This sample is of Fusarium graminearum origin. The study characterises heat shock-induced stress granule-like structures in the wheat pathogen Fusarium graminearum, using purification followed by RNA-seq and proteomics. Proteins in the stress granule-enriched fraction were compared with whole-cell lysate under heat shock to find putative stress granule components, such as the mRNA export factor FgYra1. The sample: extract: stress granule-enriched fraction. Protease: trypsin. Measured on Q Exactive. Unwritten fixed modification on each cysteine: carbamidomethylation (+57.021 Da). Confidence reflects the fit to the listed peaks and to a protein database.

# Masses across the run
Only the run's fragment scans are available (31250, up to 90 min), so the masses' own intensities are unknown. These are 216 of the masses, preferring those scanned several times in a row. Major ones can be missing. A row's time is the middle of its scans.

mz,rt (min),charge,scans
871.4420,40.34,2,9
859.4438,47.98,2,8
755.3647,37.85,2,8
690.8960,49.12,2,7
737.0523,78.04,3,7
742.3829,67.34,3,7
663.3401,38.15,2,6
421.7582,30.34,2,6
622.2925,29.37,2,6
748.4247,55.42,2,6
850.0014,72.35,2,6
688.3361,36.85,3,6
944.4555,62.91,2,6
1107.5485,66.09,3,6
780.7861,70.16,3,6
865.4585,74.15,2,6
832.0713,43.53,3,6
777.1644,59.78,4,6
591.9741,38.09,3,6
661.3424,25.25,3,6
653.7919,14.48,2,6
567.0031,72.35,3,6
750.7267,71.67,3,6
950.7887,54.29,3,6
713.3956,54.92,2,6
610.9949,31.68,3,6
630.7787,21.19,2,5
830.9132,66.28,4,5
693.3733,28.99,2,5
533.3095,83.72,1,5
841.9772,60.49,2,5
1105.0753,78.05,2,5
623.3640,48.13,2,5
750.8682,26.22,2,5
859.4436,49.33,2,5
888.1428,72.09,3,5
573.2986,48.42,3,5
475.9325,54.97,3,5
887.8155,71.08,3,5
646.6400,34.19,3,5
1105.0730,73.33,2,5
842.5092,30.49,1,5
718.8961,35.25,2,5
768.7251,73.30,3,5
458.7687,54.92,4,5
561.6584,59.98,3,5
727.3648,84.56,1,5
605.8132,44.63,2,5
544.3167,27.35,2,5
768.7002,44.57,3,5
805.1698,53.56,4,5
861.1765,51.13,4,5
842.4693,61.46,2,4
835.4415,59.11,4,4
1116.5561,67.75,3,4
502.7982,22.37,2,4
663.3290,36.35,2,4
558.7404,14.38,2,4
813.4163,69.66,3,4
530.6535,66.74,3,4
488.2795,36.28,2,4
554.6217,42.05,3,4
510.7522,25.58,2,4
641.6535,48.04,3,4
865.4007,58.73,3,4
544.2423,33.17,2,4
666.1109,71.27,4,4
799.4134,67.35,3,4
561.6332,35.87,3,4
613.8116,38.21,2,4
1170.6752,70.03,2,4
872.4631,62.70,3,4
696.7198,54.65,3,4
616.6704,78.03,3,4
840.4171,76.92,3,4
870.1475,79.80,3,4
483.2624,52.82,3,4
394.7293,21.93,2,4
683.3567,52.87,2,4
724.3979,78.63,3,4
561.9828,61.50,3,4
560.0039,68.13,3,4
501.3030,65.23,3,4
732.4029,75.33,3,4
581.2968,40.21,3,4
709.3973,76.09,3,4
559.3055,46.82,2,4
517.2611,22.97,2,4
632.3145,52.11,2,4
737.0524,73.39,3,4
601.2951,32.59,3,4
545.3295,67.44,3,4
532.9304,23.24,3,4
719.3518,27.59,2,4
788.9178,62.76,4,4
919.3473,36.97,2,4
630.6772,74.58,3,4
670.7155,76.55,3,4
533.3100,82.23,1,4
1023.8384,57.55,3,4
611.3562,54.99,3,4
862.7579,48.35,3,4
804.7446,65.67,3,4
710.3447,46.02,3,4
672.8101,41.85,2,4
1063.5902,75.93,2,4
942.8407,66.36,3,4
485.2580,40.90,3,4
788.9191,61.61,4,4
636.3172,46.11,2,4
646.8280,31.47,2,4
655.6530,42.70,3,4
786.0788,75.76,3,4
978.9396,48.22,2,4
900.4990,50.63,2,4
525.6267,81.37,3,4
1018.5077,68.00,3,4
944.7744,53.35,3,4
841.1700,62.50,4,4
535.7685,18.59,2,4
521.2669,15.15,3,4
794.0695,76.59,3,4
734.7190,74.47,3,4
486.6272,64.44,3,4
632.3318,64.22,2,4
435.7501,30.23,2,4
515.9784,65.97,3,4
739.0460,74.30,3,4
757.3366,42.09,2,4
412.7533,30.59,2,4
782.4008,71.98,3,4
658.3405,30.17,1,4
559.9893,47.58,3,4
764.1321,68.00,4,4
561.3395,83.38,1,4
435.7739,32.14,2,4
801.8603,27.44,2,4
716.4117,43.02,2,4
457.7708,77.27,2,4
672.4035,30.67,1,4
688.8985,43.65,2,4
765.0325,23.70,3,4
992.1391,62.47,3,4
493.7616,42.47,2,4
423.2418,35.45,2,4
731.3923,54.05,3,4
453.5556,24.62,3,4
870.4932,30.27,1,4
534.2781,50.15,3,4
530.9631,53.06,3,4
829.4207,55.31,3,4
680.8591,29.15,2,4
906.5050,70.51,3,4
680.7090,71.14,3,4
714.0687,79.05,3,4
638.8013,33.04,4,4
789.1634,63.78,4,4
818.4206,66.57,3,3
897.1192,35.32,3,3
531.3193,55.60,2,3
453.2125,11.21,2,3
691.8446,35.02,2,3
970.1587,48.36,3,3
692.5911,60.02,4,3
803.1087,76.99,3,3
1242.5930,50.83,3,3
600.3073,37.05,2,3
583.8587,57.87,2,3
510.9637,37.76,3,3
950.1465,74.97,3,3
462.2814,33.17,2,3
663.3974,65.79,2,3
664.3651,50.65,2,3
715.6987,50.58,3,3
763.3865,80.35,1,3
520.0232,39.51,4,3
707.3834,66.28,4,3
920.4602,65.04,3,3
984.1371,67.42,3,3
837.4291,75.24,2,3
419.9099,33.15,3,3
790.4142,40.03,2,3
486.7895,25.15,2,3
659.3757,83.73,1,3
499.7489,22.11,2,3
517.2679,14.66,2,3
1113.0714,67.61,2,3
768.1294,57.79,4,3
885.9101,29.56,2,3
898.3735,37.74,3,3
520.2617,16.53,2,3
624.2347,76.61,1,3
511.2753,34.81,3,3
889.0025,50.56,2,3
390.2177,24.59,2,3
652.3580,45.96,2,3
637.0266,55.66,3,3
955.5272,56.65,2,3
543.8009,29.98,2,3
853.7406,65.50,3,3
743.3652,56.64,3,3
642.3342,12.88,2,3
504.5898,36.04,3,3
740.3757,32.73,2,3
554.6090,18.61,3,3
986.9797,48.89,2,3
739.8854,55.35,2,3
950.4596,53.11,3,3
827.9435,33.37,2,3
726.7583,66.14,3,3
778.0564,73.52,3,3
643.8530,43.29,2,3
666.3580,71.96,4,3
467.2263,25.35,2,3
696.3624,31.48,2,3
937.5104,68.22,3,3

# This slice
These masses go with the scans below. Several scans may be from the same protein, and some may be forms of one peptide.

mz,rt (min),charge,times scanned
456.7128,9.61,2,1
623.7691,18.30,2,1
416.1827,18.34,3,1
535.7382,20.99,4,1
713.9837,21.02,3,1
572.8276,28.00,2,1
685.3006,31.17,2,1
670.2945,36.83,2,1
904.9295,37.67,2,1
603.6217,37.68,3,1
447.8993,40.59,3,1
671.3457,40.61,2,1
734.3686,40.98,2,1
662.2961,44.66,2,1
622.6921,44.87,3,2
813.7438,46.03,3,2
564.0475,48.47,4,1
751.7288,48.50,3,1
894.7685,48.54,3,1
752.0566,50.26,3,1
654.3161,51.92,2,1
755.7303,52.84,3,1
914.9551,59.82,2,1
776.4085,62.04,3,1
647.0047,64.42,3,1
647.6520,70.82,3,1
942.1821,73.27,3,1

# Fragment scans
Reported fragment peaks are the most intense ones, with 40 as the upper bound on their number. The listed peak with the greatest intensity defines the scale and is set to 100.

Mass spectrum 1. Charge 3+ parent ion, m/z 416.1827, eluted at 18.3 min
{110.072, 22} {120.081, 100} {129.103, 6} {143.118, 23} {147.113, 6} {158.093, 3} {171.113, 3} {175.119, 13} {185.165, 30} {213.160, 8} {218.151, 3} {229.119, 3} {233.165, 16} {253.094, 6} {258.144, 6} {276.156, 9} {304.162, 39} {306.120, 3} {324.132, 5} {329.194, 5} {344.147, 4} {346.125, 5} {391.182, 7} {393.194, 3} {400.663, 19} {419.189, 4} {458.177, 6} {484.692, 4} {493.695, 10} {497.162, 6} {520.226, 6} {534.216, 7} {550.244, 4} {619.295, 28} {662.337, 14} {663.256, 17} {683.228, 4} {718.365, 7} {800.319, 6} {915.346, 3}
Leading candidate: FLADHEDDER
Assignment confidence: 99%
From: Thioredoxin reductase (FUG_LOCUS258036, A0A4E9DI83, Gibberella zeae)
Fragment assignments:
| m/z | ion |
|---|---|
| 110.07 | imm H |
| 120.08 | imm F |
| 158.09 | y1-NH3+ |
| 175.12 | y1+ |
| 233.17 | a2+ |
| 253.09 | int DH |
| 304.16 | y2+ |
| 324.13 | int ADH |
| 400.66 | y6++ |
| 419.19 | y3+ |
| 458.18 | y7++ |
| 484.69 | y8-H2O++ |
| 493.70 | y8++ |
| 497.16 | int DHED |
| 534.22 | y4+ |
| 663.26 | y5+ |
| 800.32 | y6+ |
| 915.35 | y7+ |

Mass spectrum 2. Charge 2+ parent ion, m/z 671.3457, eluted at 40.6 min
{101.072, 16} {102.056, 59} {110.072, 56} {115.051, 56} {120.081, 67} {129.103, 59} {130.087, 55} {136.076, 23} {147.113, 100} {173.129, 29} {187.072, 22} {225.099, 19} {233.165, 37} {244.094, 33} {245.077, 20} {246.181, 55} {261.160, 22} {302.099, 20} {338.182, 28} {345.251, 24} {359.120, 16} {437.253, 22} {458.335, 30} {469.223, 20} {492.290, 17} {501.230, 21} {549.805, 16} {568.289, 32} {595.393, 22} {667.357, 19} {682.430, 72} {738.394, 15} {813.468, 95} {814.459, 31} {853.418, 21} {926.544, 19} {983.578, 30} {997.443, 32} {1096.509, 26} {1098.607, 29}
Leading candidate: GGEDGLMSHLVVK
Assignment confidence: 99%
From: Thioredoxin reductase (FUG_LOCUS258036, A0A4E9DI83, Gibberella zeae)
Fragment assignments:
| m/z | ion |
|---|---|
| 102.06 | imm E |
| 110.07 | imm H |
| 115.05 | b2+ |
| 129.10 | y1-H2O+ |
| 130.09 | y1-NH3+ |
| 147.11 | y1+ |
| 187.07 | int GE |
| 225.10 | int SH |
| 244.09 | b3+ |
| 245.08 | int ED |
| 246.18 | y2+ |
| 302.10 | int GED |
| 338.18 | int SHL |
| 345.25 | y3+ |
| 359.12 | b4+ |
| 437.25 | int SHLV |
| 458.34 | y4+ |
| 469.22 | int LMSH |
| 492.29 | y9++ |
| 549.81 | y10++ |
| 595.39 | y5+ |
| 682.43 | y6+ |
| 813.47 | y7+ |
| 926.54 | y8+ |
| 983.58 | y9+ |
| 997.44 | b10+ |
| 1096.51 | b11+ |
| 1098.61 | y10+ |

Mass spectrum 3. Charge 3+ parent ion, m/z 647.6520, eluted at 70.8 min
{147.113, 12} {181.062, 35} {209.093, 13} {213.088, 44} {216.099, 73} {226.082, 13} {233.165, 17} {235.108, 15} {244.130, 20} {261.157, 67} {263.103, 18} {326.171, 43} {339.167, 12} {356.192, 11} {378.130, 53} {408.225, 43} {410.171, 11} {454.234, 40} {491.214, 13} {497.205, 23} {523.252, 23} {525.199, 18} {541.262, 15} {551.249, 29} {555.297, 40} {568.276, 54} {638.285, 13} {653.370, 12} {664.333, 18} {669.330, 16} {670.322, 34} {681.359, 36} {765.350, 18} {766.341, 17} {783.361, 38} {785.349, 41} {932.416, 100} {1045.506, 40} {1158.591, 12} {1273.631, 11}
Leading candidate: SQPDLQNLLFDDFFNK
Assignment confidence: 99%
From: 6-phosphogluconate dehydrogenase, decarboxylating (FGRAMPH1_01T02771, I1RC11, Gibberella zeae)
Fragment assignments:
| m/z | ion |
|---|---|
| 147.11 | y1+ |
| 213.09 | int PD |
| 216.10 | b2+ |
| 235.11 | int FD-CO |
| 244.13 | y2-NH3+ |
| 261.16 | y2+ |
| 263.10 | int FD |
| 326.17 | int PDL |
| 356.19 | int LQN |
| 378.13 | int FDD |
| 408.23 | y3+ |
| 410.17 | b4-H2O+ |
| 454.23 | int QPDL |
| 491.21 | int LFDD |
| 523.25 | y8++ |
| 525.20 | int FDDF |
| 541.26 | b5+ |
| 555.30 | y4+ |
| 568.28 | int PDLQN |
| 669.33 | b6+ |
| 670.32 | y5+ |
| 681.36 | int PDLQNL |
| 765.35 | b7-H2O+ |
| 766.34 | b7-NH3+ |
| 783.36 | b7+ |
| 785.35 | y6+ |
| 932.42 | y7+ |
| 1045.51 | y8+ |
| 1158.59 | y9+ |

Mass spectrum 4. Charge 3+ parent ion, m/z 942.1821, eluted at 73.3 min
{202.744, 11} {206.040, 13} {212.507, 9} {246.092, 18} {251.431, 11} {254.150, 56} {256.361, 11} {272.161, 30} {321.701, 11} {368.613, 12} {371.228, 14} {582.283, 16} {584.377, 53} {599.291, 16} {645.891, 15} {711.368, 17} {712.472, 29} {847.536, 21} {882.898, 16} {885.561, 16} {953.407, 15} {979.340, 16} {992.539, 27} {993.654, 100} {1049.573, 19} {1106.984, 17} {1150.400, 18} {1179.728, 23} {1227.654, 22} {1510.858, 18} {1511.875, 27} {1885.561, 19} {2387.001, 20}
Leading candidate: none found

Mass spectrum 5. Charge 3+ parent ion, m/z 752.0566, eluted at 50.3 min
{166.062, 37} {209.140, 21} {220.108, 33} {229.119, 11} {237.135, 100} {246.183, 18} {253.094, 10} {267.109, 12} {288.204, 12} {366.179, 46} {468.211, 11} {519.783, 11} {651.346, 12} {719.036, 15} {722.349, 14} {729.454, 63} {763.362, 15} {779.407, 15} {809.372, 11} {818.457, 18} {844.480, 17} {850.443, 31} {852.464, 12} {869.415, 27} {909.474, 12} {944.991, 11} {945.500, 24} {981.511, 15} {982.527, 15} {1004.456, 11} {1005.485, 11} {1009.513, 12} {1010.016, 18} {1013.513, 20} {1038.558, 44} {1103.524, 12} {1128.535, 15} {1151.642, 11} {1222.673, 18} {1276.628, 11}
Leading candidate: VHEAN(deam)GLFYAIGHDPATTLVK
Assignment confidence: 85%
Lower-ranked matches: none of these (15%)
From: Thioredoxin reductase (FUG_LOCUS258036, A0A4E9DI83, Gibberella zeae)
Fragment assignments:
| m/z | ion |
|---|---|
| 209.14 | a2+ |
| 237.14 | b2+ |
| 246.18 | y2+ |
| 253.09 | int HD |
| 267.11 | int HE |
| 366.18 | b3+ |
| 519.78 | y10++ |
| 719.04 | y20+++ |
| 722.35 | b7+ |
| 729.45 | y7+ |
| 763.36 | b14++ |
| 844.48 | y8+ |
| 869.42 | b8+ |
| 909.47 | y17++ |
| 944.99 | y18++ |
| 945.50 | y18++ isotope |
| 1009.51 | y19++ |
| 1010.02 | y19++ isotope |
| 1038.56 | y10+ |
| 1103.52 | b10+ |
| 1151.64 | y11+ |
| 1222.67 | y12+ |

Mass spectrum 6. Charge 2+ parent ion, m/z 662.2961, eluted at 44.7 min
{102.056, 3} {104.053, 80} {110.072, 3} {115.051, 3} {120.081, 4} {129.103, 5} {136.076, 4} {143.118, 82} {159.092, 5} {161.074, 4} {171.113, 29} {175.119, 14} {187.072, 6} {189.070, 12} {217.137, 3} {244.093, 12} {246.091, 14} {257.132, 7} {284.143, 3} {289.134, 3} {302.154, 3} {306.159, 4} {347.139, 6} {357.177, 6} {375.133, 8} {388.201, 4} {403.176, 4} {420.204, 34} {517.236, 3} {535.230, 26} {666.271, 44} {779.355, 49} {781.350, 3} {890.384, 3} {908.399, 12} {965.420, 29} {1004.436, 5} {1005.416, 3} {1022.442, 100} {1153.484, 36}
Leading candidate: GIMGGELMDNMR
Assignment confidence: 99%
From: Thioredoxin reductase (FUG_LOCUS258036, A0A4E9DI83, Gibberella zeae)
Fragment assignments:
| m/z | ion |
|---|---|
| 102.06 | imm E |
| 104.05 | imm M |
| 115.05 | int GG |
| 143.12 | a2+ |
| 161.07 | int MG-CO |
| 171.11 | b2+ |
| 175.12 | y1+ |
| 187.07 | int GE |
| 189.07 | int MG |
| 244.09 | int GGE |
| 246.09 | int NM |
| 284.14 | b3-H2O+ |
| 289.13 | y2-NH3+ |
| 302.15 | b3+ |
| 306.16 | y2+ |
| 357.18 | int GGEL |
| 375.13 | int MGGE |
| 403.18 | y3-NH3+ |
| 420.20 | y3+ |
| 535.23 | y4+ |
| 666.27 | y5+ |
| 779.36 | y6+ |
| 890.38 | y7-H2O+ |
| 908.40 | y7+ |
| 965.42 | y8+ |
| 1004.44 | y9-H2O+ |
| 1005.42 | y9-NH3+ |
| 1022.44 | y9+ |
| 1153.48 | y10+ |

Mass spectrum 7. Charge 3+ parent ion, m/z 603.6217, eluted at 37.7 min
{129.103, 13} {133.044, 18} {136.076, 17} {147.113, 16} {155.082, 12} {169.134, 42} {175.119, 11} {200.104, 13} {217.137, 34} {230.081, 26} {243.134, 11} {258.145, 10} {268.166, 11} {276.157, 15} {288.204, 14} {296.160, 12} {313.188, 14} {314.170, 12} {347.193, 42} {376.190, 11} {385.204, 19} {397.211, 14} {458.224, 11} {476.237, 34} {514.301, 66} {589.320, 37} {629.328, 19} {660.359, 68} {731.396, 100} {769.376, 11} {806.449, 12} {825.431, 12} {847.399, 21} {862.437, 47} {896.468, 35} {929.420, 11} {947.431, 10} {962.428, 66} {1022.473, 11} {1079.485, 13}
Leading candidate: QAITSAGTGCMAALEAEK
Assignment confidence: 99%
From: Thioredoxin reductase (FUG_LOCUS258036, A0A4E9DI83, Gibberella zeae)
Fragment assignments:
| m/z | ion |
|---|---|
| 129.10 | y1-H2O+ |
| 133.04 | imm C(cam) |
| 147.11 | y1+ |
| 200.10 | b2+ |
| 243.13 | int LE |
| 258.15 | y2-H2O+ |
| 276.16 | y2+ |
| 296.16 | b3-NH3+ |
| 313.19 | b3+ |
| 314.17 | int ALE |
| 347.19 | y3+ |
| 397.21 | b4-NH3+ |
| 458.22 | y4-H2O+ |
| 476.24 | y4+ |
| 589.32 | y5+ |
| 629.33 | b7+ |
| 660.36 | y6+ |
| 731.40 | y7+ |
| 862.44 | y8+ |
| 929.42 | b10-H2O+ |
| 947.43 | b10+ |
| 1022.47 | y9+ |
| 1079.49 | y10+ |

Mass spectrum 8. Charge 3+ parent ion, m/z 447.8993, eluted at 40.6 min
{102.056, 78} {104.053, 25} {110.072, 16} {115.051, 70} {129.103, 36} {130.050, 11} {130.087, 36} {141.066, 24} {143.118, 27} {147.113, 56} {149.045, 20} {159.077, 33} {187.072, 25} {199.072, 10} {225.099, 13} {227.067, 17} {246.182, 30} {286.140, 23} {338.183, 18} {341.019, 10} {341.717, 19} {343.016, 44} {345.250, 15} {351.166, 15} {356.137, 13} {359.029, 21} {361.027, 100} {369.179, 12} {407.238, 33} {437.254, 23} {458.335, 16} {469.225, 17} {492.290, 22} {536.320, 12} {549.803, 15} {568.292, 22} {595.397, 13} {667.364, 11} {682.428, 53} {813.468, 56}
The same neutral mass as scan 2, in a different charge state and at about the same time. Recurring here: that scan's y2+, y3+, y4+, y5+, y6+, y7+, y9++ and y10++.
Leading candidate: GGEDGLMSHLVVK
Assignment confidence: 99%
From: Thioredoxin reductase (FUG_LOCUS258036, A0A4E9DI83, Gibberella zeae)
Fragment assignments:
| m/z | ion |
|---|---|
| 102.06 | imm E |
| 104.05 | imm M |
| 110.07 | imm H |
| 115.05 | b2+ |
| 129.10 | y1-H2O+ |
| 130.09 | y1-NH3+ |
| 147.11 | y1+ |
| 159.08 | int GE-CO |
| 187.07 | int GE |
| 225.10 | int SH |
| 246.18 | y2+ |
| 286.14 | int DGL |
| 338.18 | int SHL |
| 341.72 | y6++ |
| 345.25 | y3+ |
| 356.14 | int MSH |
| 407.24 | y7++ |
| 437.25 | int SHLV |
| 458.34 | y4+ |
| 469.23 | int LMSH |
| 492.29 | y9++ |
| 549.80 | y10++ |
| 595.40 | y5+ |
| 682.43 | y6+ |
| 813.47 | y7+ |

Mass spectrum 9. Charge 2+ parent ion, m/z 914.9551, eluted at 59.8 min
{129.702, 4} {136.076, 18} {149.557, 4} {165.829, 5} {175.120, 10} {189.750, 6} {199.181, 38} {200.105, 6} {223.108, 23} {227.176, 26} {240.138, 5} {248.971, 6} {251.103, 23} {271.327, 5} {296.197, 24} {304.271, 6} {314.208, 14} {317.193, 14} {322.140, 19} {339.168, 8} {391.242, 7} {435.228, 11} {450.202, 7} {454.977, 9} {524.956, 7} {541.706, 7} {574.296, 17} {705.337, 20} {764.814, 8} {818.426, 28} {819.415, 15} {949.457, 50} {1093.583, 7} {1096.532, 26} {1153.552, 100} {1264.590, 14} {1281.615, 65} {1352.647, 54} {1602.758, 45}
Leading candidate: IISYAQGFMLMQEAAR
Assignment confidence: 99%
From: 6-phosphogluconate dehydrogenase, decarboxylating (FGRAMPH1_01T02771, I1RC11, Gibberella zeae)
Fragment assignments:
| m/z | ion |
|---|---|
| 136.08 | imm Y |
| 175.12 | y1+ |
| 199.18 | a2+ |
| 200.11 | int AQ |
| 223.11 | int SY-CO |
| 227.18 | b2+ |
| 251.10 | int SY |
| 296.20 | b3-H2O+ |
| 314.21 | b3+ |
| 317.19 | y3+ |
| 322.14 | int SYA |
| 435.23 | int ISYA |
| 450.20 | int SYAQ |
| 574.30 | y5+ |
| 705.34 | y6+ |
| 818.43 | y7+ |
| 949.46 | y8+ |
| 1096.53 | y9+ |
| 1153.55 | y10+ |
| 1264.59 | y11-NH3+ |
| 1281.62 | y11+ |
| 1352.65 | y12+ |
| 1602.76 | y14+ |

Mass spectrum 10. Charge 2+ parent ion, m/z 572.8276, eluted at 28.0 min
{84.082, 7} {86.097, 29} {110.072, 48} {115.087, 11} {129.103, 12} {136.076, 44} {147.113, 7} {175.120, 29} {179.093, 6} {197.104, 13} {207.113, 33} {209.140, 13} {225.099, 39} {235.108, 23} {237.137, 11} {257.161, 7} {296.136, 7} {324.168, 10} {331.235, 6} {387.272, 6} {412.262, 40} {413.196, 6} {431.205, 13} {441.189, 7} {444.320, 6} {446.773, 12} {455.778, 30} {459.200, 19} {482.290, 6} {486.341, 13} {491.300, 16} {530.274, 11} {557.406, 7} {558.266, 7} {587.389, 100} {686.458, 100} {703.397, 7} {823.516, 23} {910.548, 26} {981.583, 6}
Leading candidate: YASHVTVLVR
Assignment confidence: 99%
From: Thioredoxin reductase (FUG_LOCUS258036, A0A4E9DI83, Gibberella zeae)
Fragment assignments:
| m/z | ion |
|---|---|
| 86.10 | imm L/I |
| 110.07 | imm H |
| 136.08 | imm Y |
| 175.12 | y1+ |
| 197.10 | int SH-CO |
| 207.11 | a2+ |
| 209.14 | int HV-CO |
| 225.10 | int SH |
| 235.11 | b2+ |
| 237.14 | int HV |
| 257.16 | y2-NH3+ |
| 296.14 | int ASH |
| 324.17 | int SHV |
| 387.27 | y3+ |
| 412.26 | y7++ |
| 431.21 | a4+ |
| 441.19 | b4-H2O+ |
| 446.77 | y8-H2O++ |
| 455.78 | y8++ |
| 459.20 | b4+ |
| 482.29 | y9-H2O++ |
| 486.34 | y4+ |
| 491.30 | y9++ |
| 530.27 | a5+ |
| 558.27 | b5+ |
| 587.39 | y5+ |
| 686.46 | y6+ |
| 823.52 | y7+ |
| 910.55 | y8+ |
| 981.58 | y9+ |

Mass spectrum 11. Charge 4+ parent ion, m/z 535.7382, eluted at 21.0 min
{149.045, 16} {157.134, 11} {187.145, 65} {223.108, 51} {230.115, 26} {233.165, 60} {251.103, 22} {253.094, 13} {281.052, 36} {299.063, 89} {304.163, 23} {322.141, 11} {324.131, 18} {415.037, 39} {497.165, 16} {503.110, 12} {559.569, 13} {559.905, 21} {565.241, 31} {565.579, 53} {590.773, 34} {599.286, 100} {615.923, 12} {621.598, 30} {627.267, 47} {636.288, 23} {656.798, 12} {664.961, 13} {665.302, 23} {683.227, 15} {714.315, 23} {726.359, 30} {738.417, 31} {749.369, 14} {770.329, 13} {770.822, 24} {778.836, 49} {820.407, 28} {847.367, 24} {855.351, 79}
Leading candidate: FLADHEDDERADERPNPN
Assignment confidence: 99%
From: Thioredoxin reductase (FUG_LOCUS258036, A0A4E9DI83, Gibberella zeae)
Fragment assignments:
| m/z | ion |
|---|---|
| 230.12 | y2+ |
| 233.17 | a2+ |
| 324.13 | int ADH |
| 497.17 | int DHED |
| 565.24 | y14+++ |
| 565.58 | y14+++ isotope |
| 590.77 | y10-NH3++ |
| 599.29 | y10++ |
| 627.27 | y16+++ |
| 656.80 | y11++ |
| 664.96 | y17+++ |
| 714.32 | y12++ |
| 726.36 | y6+ |
| 770.33 | y13-NH3++ |
| 778.84 | y13++ |
| 847.37 | y14++ |

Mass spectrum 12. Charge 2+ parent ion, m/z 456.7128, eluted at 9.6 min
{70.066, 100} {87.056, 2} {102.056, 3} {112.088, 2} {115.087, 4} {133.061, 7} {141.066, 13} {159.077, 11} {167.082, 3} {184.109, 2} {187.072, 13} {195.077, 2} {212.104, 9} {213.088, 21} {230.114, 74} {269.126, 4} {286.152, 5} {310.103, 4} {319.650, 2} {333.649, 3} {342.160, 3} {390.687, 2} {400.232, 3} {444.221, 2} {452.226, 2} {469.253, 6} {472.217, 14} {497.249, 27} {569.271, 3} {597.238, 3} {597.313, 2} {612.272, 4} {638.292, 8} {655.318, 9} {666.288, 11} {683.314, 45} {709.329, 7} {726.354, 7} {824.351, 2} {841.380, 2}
Leading candidate: ADERPNPN
Assignment confidence: 99%
From: Thioredoxin reductase (FUG_LOCUS258036, A0A4E9DI83, Gibberella zeae)
Fragment assignments:
| m/z | ion |
|---|---|
| 70.07 | imm P |
| 87.06 | imm N |
| 102.06 | imm E |
| 112.09 | imm R-NH3 |
| 133.06 | y1+ |
| 159.08 | a2+ |
| 187.07 | b2+ |
| 212.10 | y2-H2O+ |
| 213.09 | y2-NH3+ |
| 230.11 | y2+ |
| 286.15 | int ER |
| 333.65 | b6-NH3++ |
| 342.16 | b6++ |
| 390.69 | b7++ |
| 444.22 | a4+ |
| 472.22 | b4+ |
| 497.25 | int ERPN |
| 569.27 | b5+ |
| 597.31 | y5+ |
| 655.32 | a6+ |
| 666.29 | b6-NH3+ |
| 683.31 | b6+ |
| 709.33 | y6-NH3+ |
| 726.35 | y6+ |
| 824.35 | y7-NH3+ |
| 841.38 | y7+ |

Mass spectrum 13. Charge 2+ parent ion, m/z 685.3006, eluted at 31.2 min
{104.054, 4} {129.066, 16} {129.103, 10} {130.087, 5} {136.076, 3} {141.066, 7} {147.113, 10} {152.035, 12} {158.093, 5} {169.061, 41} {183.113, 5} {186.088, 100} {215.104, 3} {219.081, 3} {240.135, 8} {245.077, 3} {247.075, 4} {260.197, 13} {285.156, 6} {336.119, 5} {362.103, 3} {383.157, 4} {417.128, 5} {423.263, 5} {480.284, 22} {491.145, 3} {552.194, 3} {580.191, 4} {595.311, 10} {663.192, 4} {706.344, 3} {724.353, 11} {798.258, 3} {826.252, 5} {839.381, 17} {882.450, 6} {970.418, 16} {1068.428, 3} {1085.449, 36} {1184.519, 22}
Leading candidate: GQVDMDEDGYIK
Assignment confidence: 99%
From: Thioredoxin reductase (FUG_LOCUS258036, A0A4E9DI83, Gibberella zeae)
Fragment assignments:
| m/z | ion |
|---|---|
| 104.05 | imm M |
| 129.10 | y1-H2O+ |
| 130.09 | y1-NH3+ |
| 136.08 | imm Y |
| 147.11 | y1+ |
| 158.09 | a2+ |
| 169.06 | b2-NH3+ |
| 186.09 | b2+ |
| 215.10 | int VD |
| 219.08 | int DM-CO |
| 245.08 | int DE |
| 247.08 | int DM |
| 260.20 | y2+ |
| 285.16 | b3+ |
| 336.12 | int DGY |
| 362.10 | int DMD |
| 383.16 | b4-NH3+ |
| 417.13 | int DEDG |
| 423.26 | y3+ |
| 480.28 | y4+ |
| 491.15 | int DMDE |
| 595.31 | y5+ |
| 706.34 | y6-H2O+ |
| 724.35 | y6+ |
| 839.38 | y7+ |
| 970.42 | y8+ |
| 1068.43 | y9-NH3+ |
| 1085.45 | y9+ |
| 1184.52 | y10+ |

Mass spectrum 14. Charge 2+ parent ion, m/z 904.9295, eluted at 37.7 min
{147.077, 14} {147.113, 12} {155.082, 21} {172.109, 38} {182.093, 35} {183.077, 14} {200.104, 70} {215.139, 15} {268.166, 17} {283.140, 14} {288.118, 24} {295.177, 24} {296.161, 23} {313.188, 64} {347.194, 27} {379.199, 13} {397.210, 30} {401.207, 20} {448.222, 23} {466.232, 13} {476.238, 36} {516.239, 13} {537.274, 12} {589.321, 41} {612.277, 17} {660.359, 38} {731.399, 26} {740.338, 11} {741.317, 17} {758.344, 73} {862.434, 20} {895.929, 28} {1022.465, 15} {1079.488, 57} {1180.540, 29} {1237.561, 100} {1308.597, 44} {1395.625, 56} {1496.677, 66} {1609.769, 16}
Same neutral mass as scan 7, at another charge and at about the same time. The peaks in common include scan 7's y3+, y4+, y5+, y6+, y7+, y8+, y9+ and y10+.
Leading candidate: QAITSAGTGCMAALEAEK
Assignment confidence: 99%
From: Thioredoxin reductase (FUG_LOCUS258036, A0A4E9DI83, Gibberella zeae)
Fragment assignments:
| m/z | ion |
|---|---|
| 147.11 | y1+ |
| 172.11 | a2+ |
| 182.09 | b2-H2O+ |
| 183.08 | b2-NH3+ |
| 200.10 | b2+ |
| 215.14 | int IT |
| 295.18 | b3-H2O+ |
| 296.16 | b3-NH3+ |
| 313.19 | b3+ |
| 347.19 | y3+ |
| 397.21 | b4-NH3+ |
| 476.24 | y4+ |
| 589.32 | y5+ |
| 660.36 | y6+ |
| 731.40 | y7+ |
| 740.34 | y15-NH3++ |
| 862.43 | y8+ |
| 895.93 | p-H2O++ |
| 1022.47 | y9+ |
| 1079.49 | y10+ |
| 1180.54 | y11+ |
| 1237.56 | y12+ |
| 1308.60 | y13+ |
| 1395.63 | y14+ |
| 1496.68 | y15+ |
| 1609.77 | y16+ |

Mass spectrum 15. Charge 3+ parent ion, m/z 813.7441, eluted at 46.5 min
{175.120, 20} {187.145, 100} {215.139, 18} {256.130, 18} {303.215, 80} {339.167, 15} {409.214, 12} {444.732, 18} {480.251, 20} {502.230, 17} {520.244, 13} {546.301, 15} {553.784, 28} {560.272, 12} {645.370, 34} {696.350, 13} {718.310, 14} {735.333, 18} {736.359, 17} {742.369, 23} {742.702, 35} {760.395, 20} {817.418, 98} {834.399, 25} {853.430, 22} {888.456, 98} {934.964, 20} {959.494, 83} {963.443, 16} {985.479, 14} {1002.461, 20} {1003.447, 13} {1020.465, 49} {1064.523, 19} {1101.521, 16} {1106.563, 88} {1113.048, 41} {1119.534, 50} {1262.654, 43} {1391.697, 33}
Leading candidate: TIPGTTYTNVEGVFAAGDVQDKR
Assignment confidence: 99%
From: Thioredoxin reductase (FUG_LOCUS258036, A0A4E9DI83, Gibberella zeae)
Fragment assignments:
| m/z | ion |
|---|---|
| 175.12 | y1+ |
| 187.15 | a2+ |
| 215.14 | b2+ |
| 256.13 | int PGT |
| 303.22 | y2+ |
| 409.21 | y7++ |
| 444.73 | y8++ |
| 480.25 | y9++ |
| 520.24 | int PGTTY |
| 546.30 | y4+ |
| 553.78 | y10++ |
| 645.37 | y5+ |
| 696.35 | y13++ |
| 742.37 | y21+++ |
| 742.70 | y21+++ isotope |
| 760.40 | y6+ |
| 817.42 | y7+ |
| 853.43 | y16++ |
| 888.46 | y8+ |
| 934.96 | y17++ |
| 959.49 | y9+ |
| 985.48 | y18++ |
| 1064.52 | y20++ |
| 1106.56 | y10+ |
| 1113.05 | y21++ |
| 1262.65 | y12+ |
| 1391.70 | y13+ |

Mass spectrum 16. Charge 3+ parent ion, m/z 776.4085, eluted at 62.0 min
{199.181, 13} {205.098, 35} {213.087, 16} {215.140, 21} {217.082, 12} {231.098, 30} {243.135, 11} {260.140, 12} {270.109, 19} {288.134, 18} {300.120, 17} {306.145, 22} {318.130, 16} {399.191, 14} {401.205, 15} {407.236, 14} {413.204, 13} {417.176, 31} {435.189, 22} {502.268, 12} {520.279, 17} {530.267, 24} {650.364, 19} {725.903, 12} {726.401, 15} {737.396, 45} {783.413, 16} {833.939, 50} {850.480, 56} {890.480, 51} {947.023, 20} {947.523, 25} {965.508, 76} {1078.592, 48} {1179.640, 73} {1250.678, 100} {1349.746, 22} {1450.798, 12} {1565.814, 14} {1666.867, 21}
Leading candidate: FGTEIITDTVATLDLSSRPYK
Assignment confidence: 99%
From: Thioredoxin reductase (FUG_LOCUS258036, A0A4E9DI83, Gibberella zeae)
Fragment assignments:
| m/z | ion |
|---|---|
| 205.10 | b2+ |
| 213.09 | int TE-H2O |
| 215.14 | int IT |
| 217.08 | int TD |
| 231.10 | int TE |
| 243.14 | int EI |
| 288.13 | b3-H2O+ |
| 300.12 | int TDT-H2O |
| 306.15 | b3+ |
| 318.13 | int TDT |
| 401.21 | int GTEI |
| 417.18 | b4-H2O+ |
| 435.19 | b4+ |
| 530.27 | b5-H2O+ |
| 650.36 | y5+ |
| 725.90 | y13++ |
| 726.40 | y13++ isotope |
| 737.40 | y6+ |
| 783.41 | y14++ |
| 833.94 | y15++ |
| 850.48 | y7+ |
| 890.48 | y16++ |
| 947.02 | y17++ |
| 947.52 | y17++ isotope |
| 965.51 | y8+ |
| 1078.59 | y9+ |
| 1179.64 | y10+ |
| 1250.68 | y11+ |
| 1349.75 | y12+ |
| 1450.80 | y13+ |
| 1565.81 | y14+ |
| 1666.87 | y15+ |

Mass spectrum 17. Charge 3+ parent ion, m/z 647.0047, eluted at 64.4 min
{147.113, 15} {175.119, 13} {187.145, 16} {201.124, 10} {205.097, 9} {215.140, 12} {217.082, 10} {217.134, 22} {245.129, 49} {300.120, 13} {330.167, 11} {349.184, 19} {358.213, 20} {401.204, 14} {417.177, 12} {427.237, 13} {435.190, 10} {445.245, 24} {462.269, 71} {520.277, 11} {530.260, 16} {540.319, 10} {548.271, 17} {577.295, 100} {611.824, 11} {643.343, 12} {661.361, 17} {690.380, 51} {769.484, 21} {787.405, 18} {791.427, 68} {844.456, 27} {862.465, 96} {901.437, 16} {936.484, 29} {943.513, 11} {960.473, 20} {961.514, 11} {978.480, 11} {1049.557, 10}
Compared with scan 16, this peptide measures about 388.21 Da lighter. The peaks in common include that scan's b2+ and b4+. Shifted by that mass: that scan's y6+ to 349.18 (y3+ here), y7+ to 462.27 (y4+ here), y8+ to 577.30 (y5+ here), y9+ to 690.38 (y6+ here), y10+ to 791.43 (y7+ here).
Leading candidate: FGTEIITDTVATLDLSSR
Assignment confidence: 99%
From: Thioredoxin reductase (FUG_LOCUS258036, A0A4E9DI83, Gibberella zeae)
Fragment assignments:
| m/z | ion |
|---|---|
| 175.12 | y1+ |
| 187.15 | int IT-CO |
| 201.12 | int TV |
| 205.10 | b2+ |
| 215.14 | int IT |
| 217.08 | int TD |
| 330.17 | int ITD |
| 349.18 | y3+ |
| 401.20 | int GTEI |
| 417.18 | b4-H2O+ |
| 435.19 | b4+ |
| 445.25 | y4-NH3+ |
| 462.27 | y4+ |
| 520.28 | a5+ |
| 530.26 | b5-H2O+ |
| 548.27 | b5+ |
| 577.30 | y5+ |
| 643.34 | b6-H2O+ |
| 661.36 | b6+ |
| 690.38 | y6+ |
| 791.43 | y7+ |
| 844.46 | y8-H2O+ |
| 862.47 | y8+ |
| 960.47 | b9-H2O+ |
| 978.48 | b9+ |

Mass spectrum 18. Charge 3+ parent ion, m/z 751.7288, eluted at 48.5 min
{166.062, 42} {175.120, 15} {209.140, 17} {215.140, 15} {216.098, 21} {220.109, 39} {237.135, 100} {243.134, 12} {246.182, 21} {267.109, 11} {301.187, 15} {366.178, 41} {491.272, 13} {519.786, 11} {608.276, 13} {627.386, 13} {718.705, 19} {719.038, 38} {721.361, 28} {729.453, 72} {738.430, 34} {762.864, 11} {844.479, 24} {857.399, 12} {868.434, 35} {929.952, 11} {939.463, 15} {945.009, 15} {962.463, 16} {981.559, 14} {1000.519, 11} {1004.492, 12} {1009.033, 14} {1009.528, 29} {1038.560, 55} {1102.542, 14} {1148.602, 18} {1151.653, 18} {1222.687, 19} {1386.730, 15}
Relative to scan 5, the neutral mass is about 0.98 Da lighter. Recurring here: that scan's b3+, y2+, y7+, y8+, y10+, y10++, y11+ and y12+. Moved by the same mass, divided by the ion's charge: scan 5's b7+ to 721.36, b8+ to 868.43, b10+ to 1102.54, b14++ to 762.86, y19++ to 1009.03.
Leading candidate: VHEANGLFYAIGHDPATTLVK
Assignment confidence: 99%
From: Thioredoxin reductase (FUG_LOCUS258036, A0A4E9DI83, Gibberella zeae)
Fragment assignments:
| m/z | ion |
|---|---|
| 209.14 | a2+ |
| 215.14 | int TL |
| 237.14 | b2+ |
| 246.18 | y2+ |
| 267.11 | int HE |
| 366.18 | b3+ |
| 491.27 | y9++ |
| 519.79 | y10++ |
| 608.28 | b6+ |
| 718.71 | y20+++ |
| 719.04 | y20+++ isotope |
| 721.36 | b7+ |
| 729.45 | y7+ |
| 762.86 | b14++ |
| 844.48 | y8+ |
| 868.43 | b8+ |
| 1000.52 | y19-NH3++ |
| 1004.49 | b19++ |
| 1009.03 | y19++ |
| 1009.53 | y19++ isotope |
| 1038.56 | y10+ |
| 1102.54 | b10+ |
| 1151.65 | y11+ |
| 1222.69 | y12+ |

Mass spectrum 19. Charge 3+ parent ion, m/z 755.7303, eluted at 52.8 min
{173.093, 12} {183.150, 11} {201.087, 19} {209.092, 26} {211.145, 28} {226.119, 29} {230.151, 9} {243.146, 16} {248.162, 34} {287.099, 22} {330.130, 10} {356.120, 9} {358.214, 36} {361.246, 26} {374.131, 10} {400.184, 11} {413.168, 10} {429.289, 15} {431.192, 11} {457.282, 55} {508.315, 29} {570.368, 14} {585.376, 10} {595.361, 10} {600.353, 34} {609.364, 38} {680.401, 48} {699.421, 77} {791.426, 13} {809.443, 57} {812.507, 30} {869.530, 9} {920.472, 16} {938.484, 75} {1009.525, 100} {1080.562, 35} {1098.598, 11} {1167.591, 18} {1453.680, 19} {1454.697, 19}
Leading candidate: NKPLFVIGGGDSAAEEATFLTK
Assignment confidence: 99%
From: Thioredoxin reductase (FUG_LOCUS258036, A0A4E9DI83, Gibberella zeae)
Fragment assignments:
| m/z | ion |
|---|---|
| 173.09 | int AT |
| 183.15 | int PL-CO |
| 201.09 | int AE |
| 211.15 | int PL |
| 226.12 | b2-NH3+ |
| 230.15 | y2-H2O+ |
| 243.15 | b2+ |
| 248.16 | y2+ |
| 287.10 | int GGGD |
| 330.13 | int AEE |
| 358.21 | int PLF |
| 361.25 | y3+ |
| 457.28 | int PLFV |
| 508.32 | y4+ |
| 570.37 | int PLFVI |
| 600.35 | b5+ |
| 609.36 | y5+ |
| 680.40 | y6+ |
| 699.42 | b6+ |
| 791.43 | y7-H2O+ |
| 809.44 | y7+ |
| 812.51 | b7+ |
| 869.53 | b8+ |
| 920.47 | y8-H2O+ |
| 938.48 | y8+ |
| 1009.53 | y9+ |
| 1080.56 | y10+ |
| 1098.60 | b11+ |
| 1167.59 | y11+ |
| 1453.68 | y15+ |

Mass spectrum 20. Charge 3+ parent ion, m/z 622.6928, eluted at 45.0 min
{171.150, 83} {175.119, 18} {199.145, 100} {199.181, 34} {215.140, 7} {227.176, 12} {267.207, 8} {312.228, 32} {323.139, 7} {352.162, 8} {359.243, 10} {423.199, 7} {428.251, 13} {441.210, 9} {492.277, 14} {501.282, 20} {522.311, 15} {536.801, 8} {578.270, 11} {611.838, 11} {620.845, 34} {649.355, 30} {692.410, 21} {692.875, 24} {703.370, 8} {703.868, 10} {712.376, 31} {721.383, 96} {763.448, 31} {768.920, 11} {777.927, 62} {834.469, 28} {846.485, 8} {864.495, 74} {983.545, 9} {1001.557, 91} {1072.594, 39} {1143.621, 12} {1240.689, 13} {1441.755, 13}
Leading candidate: VVIIGSGPAAHTAAVYLAR
Assignment confidence: 99%
From: Thioredoxin reductase (FUG_LOCUS258036, A0A4E9DI83, Gibberella zeae)
Fragment assignments:
| m/z | ion |
|---|---|
| 171.15 | a2+ |
| 175.12 | y1+ |
| 199.15 | b2+ |
| 199.18 | int II-CO |
| 227.18 | int II |
| 312.23 | b3+ |
| 359.24 | y3+ |
| 492.28 | y9-H2O++ |
| 501.28 | y9++ |
| 522.31 | y4+ |
| 536.80 | y10++ |
| 611.84 | y12-H2O++ |
| 620.85 | y12++ |
| 649.36 | y13++ |
| 692.41 | y6+ |
| 692.88 | y14++ |
| 712.38 | y15-H2O++ |
| 721.38 | y15++ |
| 763.45 | y7+ |
| 768.92 | y16-H2O++ |
| 777.93 | y16++ |
| 834.47 | y17++ |
| 846.49 | b18++ |
| 864.50 | y8+ |
| 983.55 | y9-H2O+ |
| 1001.56 | y9+ |
| 1072.59 | y10+ |
| 1143.62 | y11+ |
| 1240.69 | y12+ |
| 1441.76 | y15+ |

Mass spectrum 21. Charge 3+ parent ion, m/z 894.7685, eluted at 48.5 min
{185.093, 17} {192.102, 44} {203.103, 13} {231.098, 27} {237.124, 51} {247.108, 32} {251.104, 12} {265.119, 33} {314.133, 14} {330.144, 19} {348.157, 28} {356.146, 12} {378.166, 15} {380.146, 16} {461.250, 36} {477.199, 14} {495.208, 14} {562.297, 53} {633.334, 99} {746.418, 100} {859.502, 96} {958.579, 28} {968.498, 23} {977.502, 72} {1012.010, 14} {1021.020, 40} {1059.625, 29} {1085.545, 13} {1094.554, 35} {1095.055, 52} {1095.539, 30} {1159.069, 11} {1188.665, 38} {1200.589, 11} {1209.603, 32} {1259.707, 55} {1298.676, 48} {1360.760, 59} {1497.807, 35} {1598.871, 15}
Leading candidate: YTTEFSPEETHTAETVILATGASAR
Assignment confidence: 99%
From: Thioredoxin reductase (FUG_LOCUS258036, A0A4E9DI83, Gibberella zeae)
Fragment assignments:
| m/z | ion |
|---|---|
| 185.09 | int SP |
| 203.10 | int TT |
| 231.10 | int TE |
| 237.12 | a2+ |
| 247.11 | b2-H2O+ |
| 265.12 | b2+ |
| 348.16 | b3-H2O+ |
| 356.15 | int PEE |
| 378.17 | int TEF |
| 461.25 | y5+ |
| 477.20 | b4-H2O+ |
| 495.21 | b4+ |
| 562.30 | y6+ |
| 633.33 | y7+ |
| 746.42 | y8+ |
| 859.50 | y9+ |
| 958.58 | y10+ |
| 968.50 | y19-H2O++ |
| 977.50 | y19++ |
| 1012.01 | y20-H2O++ |
| 1021.02 | y20++ |
| 1059.63 | y11+ |
| 1085.55 | y21-H2O++ |
| 1094.55 | y21++ |
| 1095.06 | y21++ isotope |
| 1159.07 | y22++ |
| 1188.67 | y12+ |
| 1200.59 | y23-H2O++ |
| 1209.60 | y23++ |
| 1259.71 | y13+ |
| 1360.76 | y14+ |
| 1497.81 | y15+ |
| 1598.87 | y16+ |

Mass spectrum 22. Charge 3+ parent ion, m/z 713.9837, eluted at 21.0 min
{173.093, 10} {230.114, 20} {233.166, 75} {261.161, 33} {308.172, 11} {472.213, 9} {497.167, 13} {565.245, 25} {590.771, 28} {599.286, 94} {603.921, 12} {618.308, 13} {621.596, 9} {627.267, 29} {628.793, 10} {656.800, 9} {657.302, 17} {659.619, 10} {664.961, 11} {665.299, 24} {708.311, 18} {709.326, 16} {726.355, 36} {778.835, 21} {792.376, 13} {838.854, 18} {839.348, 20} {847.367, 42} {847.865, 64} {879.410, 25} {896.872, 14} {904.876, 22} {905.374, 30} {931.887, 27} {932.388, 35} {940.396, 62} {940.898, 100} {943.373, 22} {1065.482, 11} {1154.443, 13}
Same neutral mass as scan 11, at another charge and at about the same time. The peaks in common include scan 11's y2+, y6+, y10++, y11++, y13++, y14++, y16+++ and y17+++.
Leading candidate: FLADHEDDERADERPNPN
Assignment confidence: 90%
From: Thioredoxin reductase (FUG_LOCUS258036, A0A4E9DI83, Gibberella zeae)
Fragment assignments:
| m/z | ion |
|---|---|
| 230.11 | y2+ |
| 233.17 | a2+ |
| 261.16 | b2+ |
| 472.21 | int DERA |
| 497.17 | int DHED |
| 590.77 | y10-NH3++ |
| 599.29 | y10++ |
| 627.27 | y16+++ |
| 656.80 | y11++ |
| 664.96 | y17+++ |
| 665.30 | y17+++ isotope |
| 708.31 | p-NH3+++ |
| 709.33 | y6-NH3+ |
| 726.36 | y6+ |
| 778.84 | y13++ |
| 838.85 | y14-NH3++ |
| 847.37 | y14++ |
| 847.87 | y14++ isotope |
| 904.88 | y15++ |
| 905.37 | y15++ isotope |
| 931.89 | y16-NH3++ |
| 932.39 | y16-NH3++ isotope |
| 940.40 | y16++ |
| 940.90 | y16++ isotope |
| 943.37 | b8+ |

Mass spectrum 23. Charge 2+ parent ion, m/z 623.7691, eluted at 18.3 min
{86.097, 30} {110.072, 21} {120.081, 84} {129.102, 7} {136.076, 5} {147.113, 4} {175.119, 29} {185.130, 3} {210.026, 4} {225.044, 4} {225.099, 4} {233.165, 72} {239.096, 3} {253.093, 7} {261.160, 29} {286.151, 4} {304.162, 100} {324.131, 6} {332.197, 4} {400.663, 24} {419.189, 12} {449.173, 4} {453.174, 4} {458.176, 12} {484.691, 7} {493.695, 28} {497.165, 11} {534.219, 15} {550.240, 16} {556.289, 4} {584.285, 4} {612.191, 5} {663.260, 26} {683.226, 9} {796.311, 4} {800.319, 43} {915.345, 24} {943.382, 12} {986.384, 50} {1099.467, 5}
The same neutral mass as scan 1, at another charge and at about the same time. Recurring here: scan 1's y3+, y4+, y5+, y6+, y6++, y7+, y7++ and y8++.
Leading candidate: FLADHEDDER
Assignment confidence: 99%
From: Thioredoxin reductase (FUG_LOCUS258036, A0A4E9DI83, Gibberella zeae)
Fragment assignments:
| m/z | ion |
|---|---|
| 86.10 | imm L/I |
| 110.07 | imm H |
| 120.08 | imm F |
| 175.12 | y1+ |
| 185.13 | int LA |
| 225.10 | int DH-CO |
| 233.17 | a2+ |
| 253.09 | int DH |
| 261.16 | b2+ |
| 286.15 | y2-H2O+ |
| 304.16 | y2+ |
| 324.13 | int ADH |
| 332.20 | b3+ |
| 400.66 | y6++ |
| 419.19 | y3+ |
| 449.17 | y7-H2O++ |
| 453.17 | int ADHE |
| 458.18 | y7++ |
| 484.69 | y8-H2O++ |
| 493.70 | y8++ |
| 497.17 | int DHED |
| 534.22 | y4+ |
| 550.24 | y9++ |
| 556.29 | a5+ |
| 584.29 | b5+ |
| 663.26 | y5+ |
| 800.32 | y6+ |
| 915.35 | y7+ |
| 943.38 | b8+ |
| 986.38 | y8+ |
| 1099.47 | y9+ |

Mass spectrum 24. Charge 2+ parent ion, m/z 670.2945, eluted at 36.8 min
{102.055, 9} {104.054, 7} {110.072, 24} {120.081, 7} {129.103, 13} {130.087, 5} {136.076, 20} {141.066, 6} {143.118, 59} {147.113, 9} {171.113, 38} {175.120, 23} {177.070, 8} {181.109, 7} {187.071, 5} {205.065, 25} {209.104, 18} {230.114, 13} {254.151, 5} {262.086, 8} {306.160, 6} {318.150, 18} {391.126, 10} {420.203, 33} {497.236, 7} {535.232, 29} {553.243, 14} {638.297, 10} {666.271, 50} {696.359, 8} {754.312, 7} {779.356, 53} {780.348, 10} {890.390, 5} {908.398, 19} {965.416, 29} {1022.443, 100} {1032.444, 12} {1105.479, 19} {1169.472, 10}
Compared with scan 6, this peptide measures about 16.00 Da heavier. Shared peaks include scan 6's y2+, y3+, y4+, y5+, y6+, y7+, y8+ and y9+. Shifted by that mass: that scan's b3+ to 318.15, y10+ to 1169.47.
Leading candidate: GIM(ox)GGELMDNMR
Assignment confidence: 99%
From: Thioredoxin reductase (FUG_LOCUS258036, A0A4E9DI83, Gibberella zeae)
Fragment assignments:
| m/z | ion |
|---|---|
| 102.06 | imm E |
| 104.05 | imm M |
| 143.12 | a2+ |
| 171.11 | b2+ |
| 175.12 | y1+ |
| 177.07 | int M(ox)G-CO |
| 187.07 | int GE |
| 205.07 | int M(ox)G |
| 254.15 | b3-CH4SO+ |
| 262.09 | int M(ox)GG |
| 306.16 | y2+ |
| 318.15 | b3+ |
| 391.13 | int M(ox)GGE |
| 420.20 | y3+ |
| 497.24 | b6-CH4SO+ |
| 535.23 | y4+ |
| 638.30 | p-CH4SO++ |
| 666.27 | y5+ |
| 779.36 | y6+ |
| 890.39 | y7-H2O+ |
| 908.40 | y7+ |
| 965.42 | y8+ |
| 1022.44 | y9+ |
| 1105.48 | y10-CH4SO+ |
| 1169.47 | y10+ |

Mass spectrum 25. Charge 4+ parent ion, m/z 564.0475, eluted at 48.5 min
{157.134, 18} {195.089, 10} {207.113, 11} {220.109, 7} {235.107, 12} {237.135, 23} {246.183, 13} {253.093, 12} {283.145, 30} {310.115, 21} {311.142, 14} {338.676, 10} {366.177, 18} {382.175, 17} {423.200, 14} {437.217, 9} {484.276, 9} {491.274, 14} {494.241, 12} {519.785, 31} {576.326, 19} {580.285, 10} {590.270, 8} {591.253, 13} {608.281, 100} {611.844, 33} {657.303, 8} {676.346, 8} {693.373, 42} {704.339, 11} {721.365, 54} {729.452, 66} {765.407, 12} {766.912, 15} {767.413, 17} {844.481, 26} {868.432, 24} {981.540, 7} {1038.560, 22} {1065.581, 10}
The same neutral mass as scan 18, in a different charge state and at about the same time. Recurring here: scan 18's b7+, b8+, y2+, y7+, y8+, y9++, y10+ and y10++.
Leading candidate: VHEANGLFYAIGHDPATTLVK
Assignment confidence: 99%
From: Thioredoxin reductase (FUG_LOCUS258036, A0A4E9DI83, Gibberella zeae)
Fragment assignments:
| m/z | ion |
|---|---|
| 195.09 | int GH |
| 207.11 | int YA-CO |
| 235.11 | int YA |
| 237.14 | b2+ |
| 246.18 | y2+ |
| 253.09 | int HD |
| 283.15 | int FY-CO |
| 310.12 | int GHD |
| 311.14 | int FY |
| 366.18 | b3+ |
| 382.18 | int FYA |
| 423.20 | int IGHD |
| 437.22 | b4+ |
| 484.28 | int PATTL |
| 491.27 | y9++ |
| 519.79 | y10++ |
| 576.33 | y11++ |
| 580.29 | a6+ |
| 590.27 | b6-H2O+ |
| 591.25 | b6-NH3+ |
| 608.28 | b6+ |
| 611.84 | y12++ |
| 693.37 | y13++ |
| 704.34 | b7-NH3+ |
| 721.37 | b7+ |
| 729.45 | y7+ |
| 766.91 | y14++ |
| 767.41 | y14++ isotope |
| 844.48 | y8+ |
| 868.43 | b8+ |
| 981.54 | y9+ |
| 1038.56 | y10+ |

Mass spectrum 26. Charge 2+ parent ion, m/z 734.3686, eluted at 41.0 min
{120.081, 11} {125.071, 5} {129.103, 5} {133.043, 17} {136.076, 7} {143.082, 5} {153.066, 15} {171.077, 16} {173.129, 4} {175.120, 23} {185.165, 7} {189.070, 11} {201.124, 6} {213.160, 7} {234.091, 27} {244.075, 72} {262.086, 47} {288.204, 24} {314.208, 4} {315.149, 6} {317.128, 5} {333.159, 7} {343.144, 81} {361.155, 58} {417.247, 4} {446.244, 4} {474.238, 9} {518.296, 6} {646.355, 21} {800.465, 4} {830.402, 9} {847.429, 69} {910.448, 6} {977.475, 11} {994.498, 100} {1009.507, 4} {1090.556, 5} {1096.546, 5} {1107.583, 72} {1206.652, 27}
Leading candidate: CTVLFNSGATEIR
Assignment confidence: 99%
From: Thioredoxin reductase (FUG_LOCUS258036, A0A4E9DI83, Gibberella zeae)
Fragment assignments:
| m/z | ion |
|---|---|
| 120.08 | imm F |
| 133.04 | a1+ |
| 173.13 | int TV-CO |
| 175.12 | y1+ |
| 185.17 | int VL-CO |
| 201.12 | int TV |
| 213.16 | int VL |
| 234.09 | a2+ |
| 244.08 | b2-H2O+ |
| 262.09 | b2+ |
| 288.20 | y2+ |
| 314.21 | int TVL |
| 333.16 | a3+ |
| 343.14 | b3-H2O+ |
| 361.16 | b3+ |
| 417.25 | y3+ |
| 446.24 | a4+ |
| 474.24 | b4+ |
| 518.30 | y4+ |
| 646.36 | y6+ |
| 830.40 | y8-NH3+ |
| 847.43 | y8+ |
| 977.48 | y9-NH3+ |
| 994.50 | y9+ |
| 1090.56 | y10-NH3+ |
| 1107.58 | y10+ |
| 1206.65 | y11+ |

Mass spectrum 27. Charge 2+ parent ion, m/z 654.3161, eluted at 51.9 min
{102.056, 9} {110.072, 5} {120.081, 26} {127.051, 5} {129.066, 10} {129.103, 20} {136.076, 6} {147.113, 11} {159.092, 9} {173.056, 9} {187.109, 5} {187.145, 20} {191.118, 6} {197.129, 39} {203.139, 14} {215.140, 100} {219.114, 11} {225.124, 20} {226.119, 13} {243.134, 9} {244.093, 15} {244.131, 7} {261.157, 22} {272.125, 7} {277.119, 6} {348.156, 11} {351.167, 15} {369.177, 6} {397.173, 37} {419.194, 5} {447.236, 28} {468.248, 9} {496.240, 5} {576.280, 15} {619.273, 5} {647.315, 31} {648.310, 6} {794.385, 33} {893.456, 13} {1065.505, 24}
Leading candidate: EIGDVFAEWNK
Assignment confidence: 99%
From: 6-phosphogluconate dehydrogenase, decarboxylating (FGRAMPH1_01T02771, I1RC11, Gibberella zeae)
Fragment assignments:
| m/z | ion |
|---|---|
| 102.06 | a1+ |
| 120.08 | imm F |
| 129.10 | y1-H2O+ |
| 147.11 | y1+ |
| 159.09 | imm W |
| 173.06 | int GD |
| 191.12 | int FA-CO |
| 215.14 | a2+ |
| 219.11 | int FA |
| 225.12 | b2-H2O+ |
| 243.13 | b2+ |
| 244.13 | y2-NH3+ |
| 261.16 | y2+ |
| 272.13 | int GDV |
| 348.16 | int FAE |
| 397.17 | b4-H2O+ |
| 419.19 | int GDVF |
| 447.24 | y3+ |
| 496.24 | b5-H2O+ |
| 576.28 | y4+ |
| 647.32 | y5+ |
| 794.39 | y6+ |
| 893.46 | y7+ |
| 1065.51 | y9+ |

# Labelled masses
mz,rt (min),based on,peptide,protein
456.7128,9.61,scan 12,ADERPNPN,Thioredoxin reductase (A0A4E9DI83)
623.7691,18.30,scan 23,FLADHEDDER,Thioredoxin reductase (A0A4E9DI83)
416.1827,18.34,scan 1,FLADHEDDER,Thioredoxin reductase (A0A4E9DI83)
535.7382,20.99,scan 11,FLADHEDDERADERPNPN,Thioredoxin reductase (A0A4E9DI83)
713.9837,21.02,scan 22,FLADHEDDERADERPNPN,Thioredoxin reductase (A0A4E9DI83)
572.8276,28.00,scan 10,YASHVTVLVR,Thioredoxin reductase (A0A4E9DI83)
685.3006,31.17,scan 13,GQVDMDEDGYIK,Thioredoxin reductase (A0A4E9DI83)
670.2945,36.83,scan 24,GIM(ox)GGELMDNMR,Thioredoxin reductase (A0A4E9DI83)
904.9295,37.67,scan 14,QAITSAGTGCMAALEAEK,Thioredoxin reductase (A0A4E9DI83)
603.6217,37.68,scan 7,QAITSAGTGCMAALEAEK,Thioredoxin reductase (A0A4E9DI83)
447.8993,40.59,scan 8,GGEDGLMSHLVVK,Thioredoxin reductase (A0A4E9DI83)
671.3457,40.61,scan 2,GGEDGLMSHLVVK,Thioredoxin reductase (A0A4E9DI83)
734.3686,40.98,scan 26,CTVLFNSGATEIR,Thioredoxin reductase (A0A4E9DI83)
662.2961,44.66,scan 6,GIMGGELMDNMR,Thioredoxin reductase (A0A4E9DI83)
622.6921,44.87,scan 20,VVIIGSGPAAHTAAVYLAR,Thioredoxin reductase (A0A4E9DI83)
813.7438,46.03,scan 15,TIPGTTYTNVEGVFAAGDVQDKR,Thioredoxin reductase (A0A4E9DI83)
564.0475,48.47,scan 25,VHEANGLFYAIGHDPATTLVK,Thioredoxin reductase (A0A4E9DI83)
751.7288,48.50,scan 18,VHEANGLFYAIGHDPATTLVK,Thioredoxin reductase (A0A4E9DI83)
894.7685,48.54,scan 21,YTTEFSPEETHTAETVILATGASAR,Thioredoxin reductase (A0A4E9DI83)
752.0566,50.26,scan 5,VHEAN(deam)GLFYAIGHDPATTLVK,Thioredoxin reductase (A0A4E9DI83)
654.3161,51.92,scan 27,EIGDVFAEWNK,"6-phosphogluconate dehydrogenase, decarboxylating (I1RC11)"
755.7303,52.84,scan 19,NKPLFVIGGGDSAAEEATFLTK,Thioredoxin reductase (A0A4E9DI83)
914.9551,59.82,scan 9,IISYAQGFMLMQEAAR,"6-phosphogluconate dehydrogenase, decarboxylating (I1RC11)"
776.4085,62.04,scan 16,FGTEIITDTVATLDLSSRPYK,Thioredoxin reductase (A0A4E9DI83)
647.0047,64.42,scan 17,FGTEIITDTVATLDLSSR,Thioredoxin reductase (A0A4E9DI83)
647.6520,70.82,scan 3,SQPDLQNLLFDDFFNK,"6-phosphogluconate dehydrogenase, decarboxylating (I1RC11)"
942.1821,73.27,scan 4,no label,-

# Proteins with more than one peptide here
- Scans 1, 2, 5, 6, 7, 8, 10, 11, 12, 13, 14, 15, 16, 17, 18, 19, 20, 21, 22, 23, 24, 25 and 26: 16 peptides of Thioredoxin reductase (FUG_LOCUS258036, A0A4E9DI83, Gibberella zeae). These scans cover residues 63-81, 118-129, 135-180, 210-241, 261-286, 295-350 and 353-388 of its 388 residues.
- Scans 3, 9 and 27: 3 peptides of 6-phosphogluconate dehydrogenase, decarboxylating (FGRAMPH1_01T02771, I1RC11, Gibberella zeae). These scans cover residues 216-226, 334-349 and 384-399 of its 492 residues.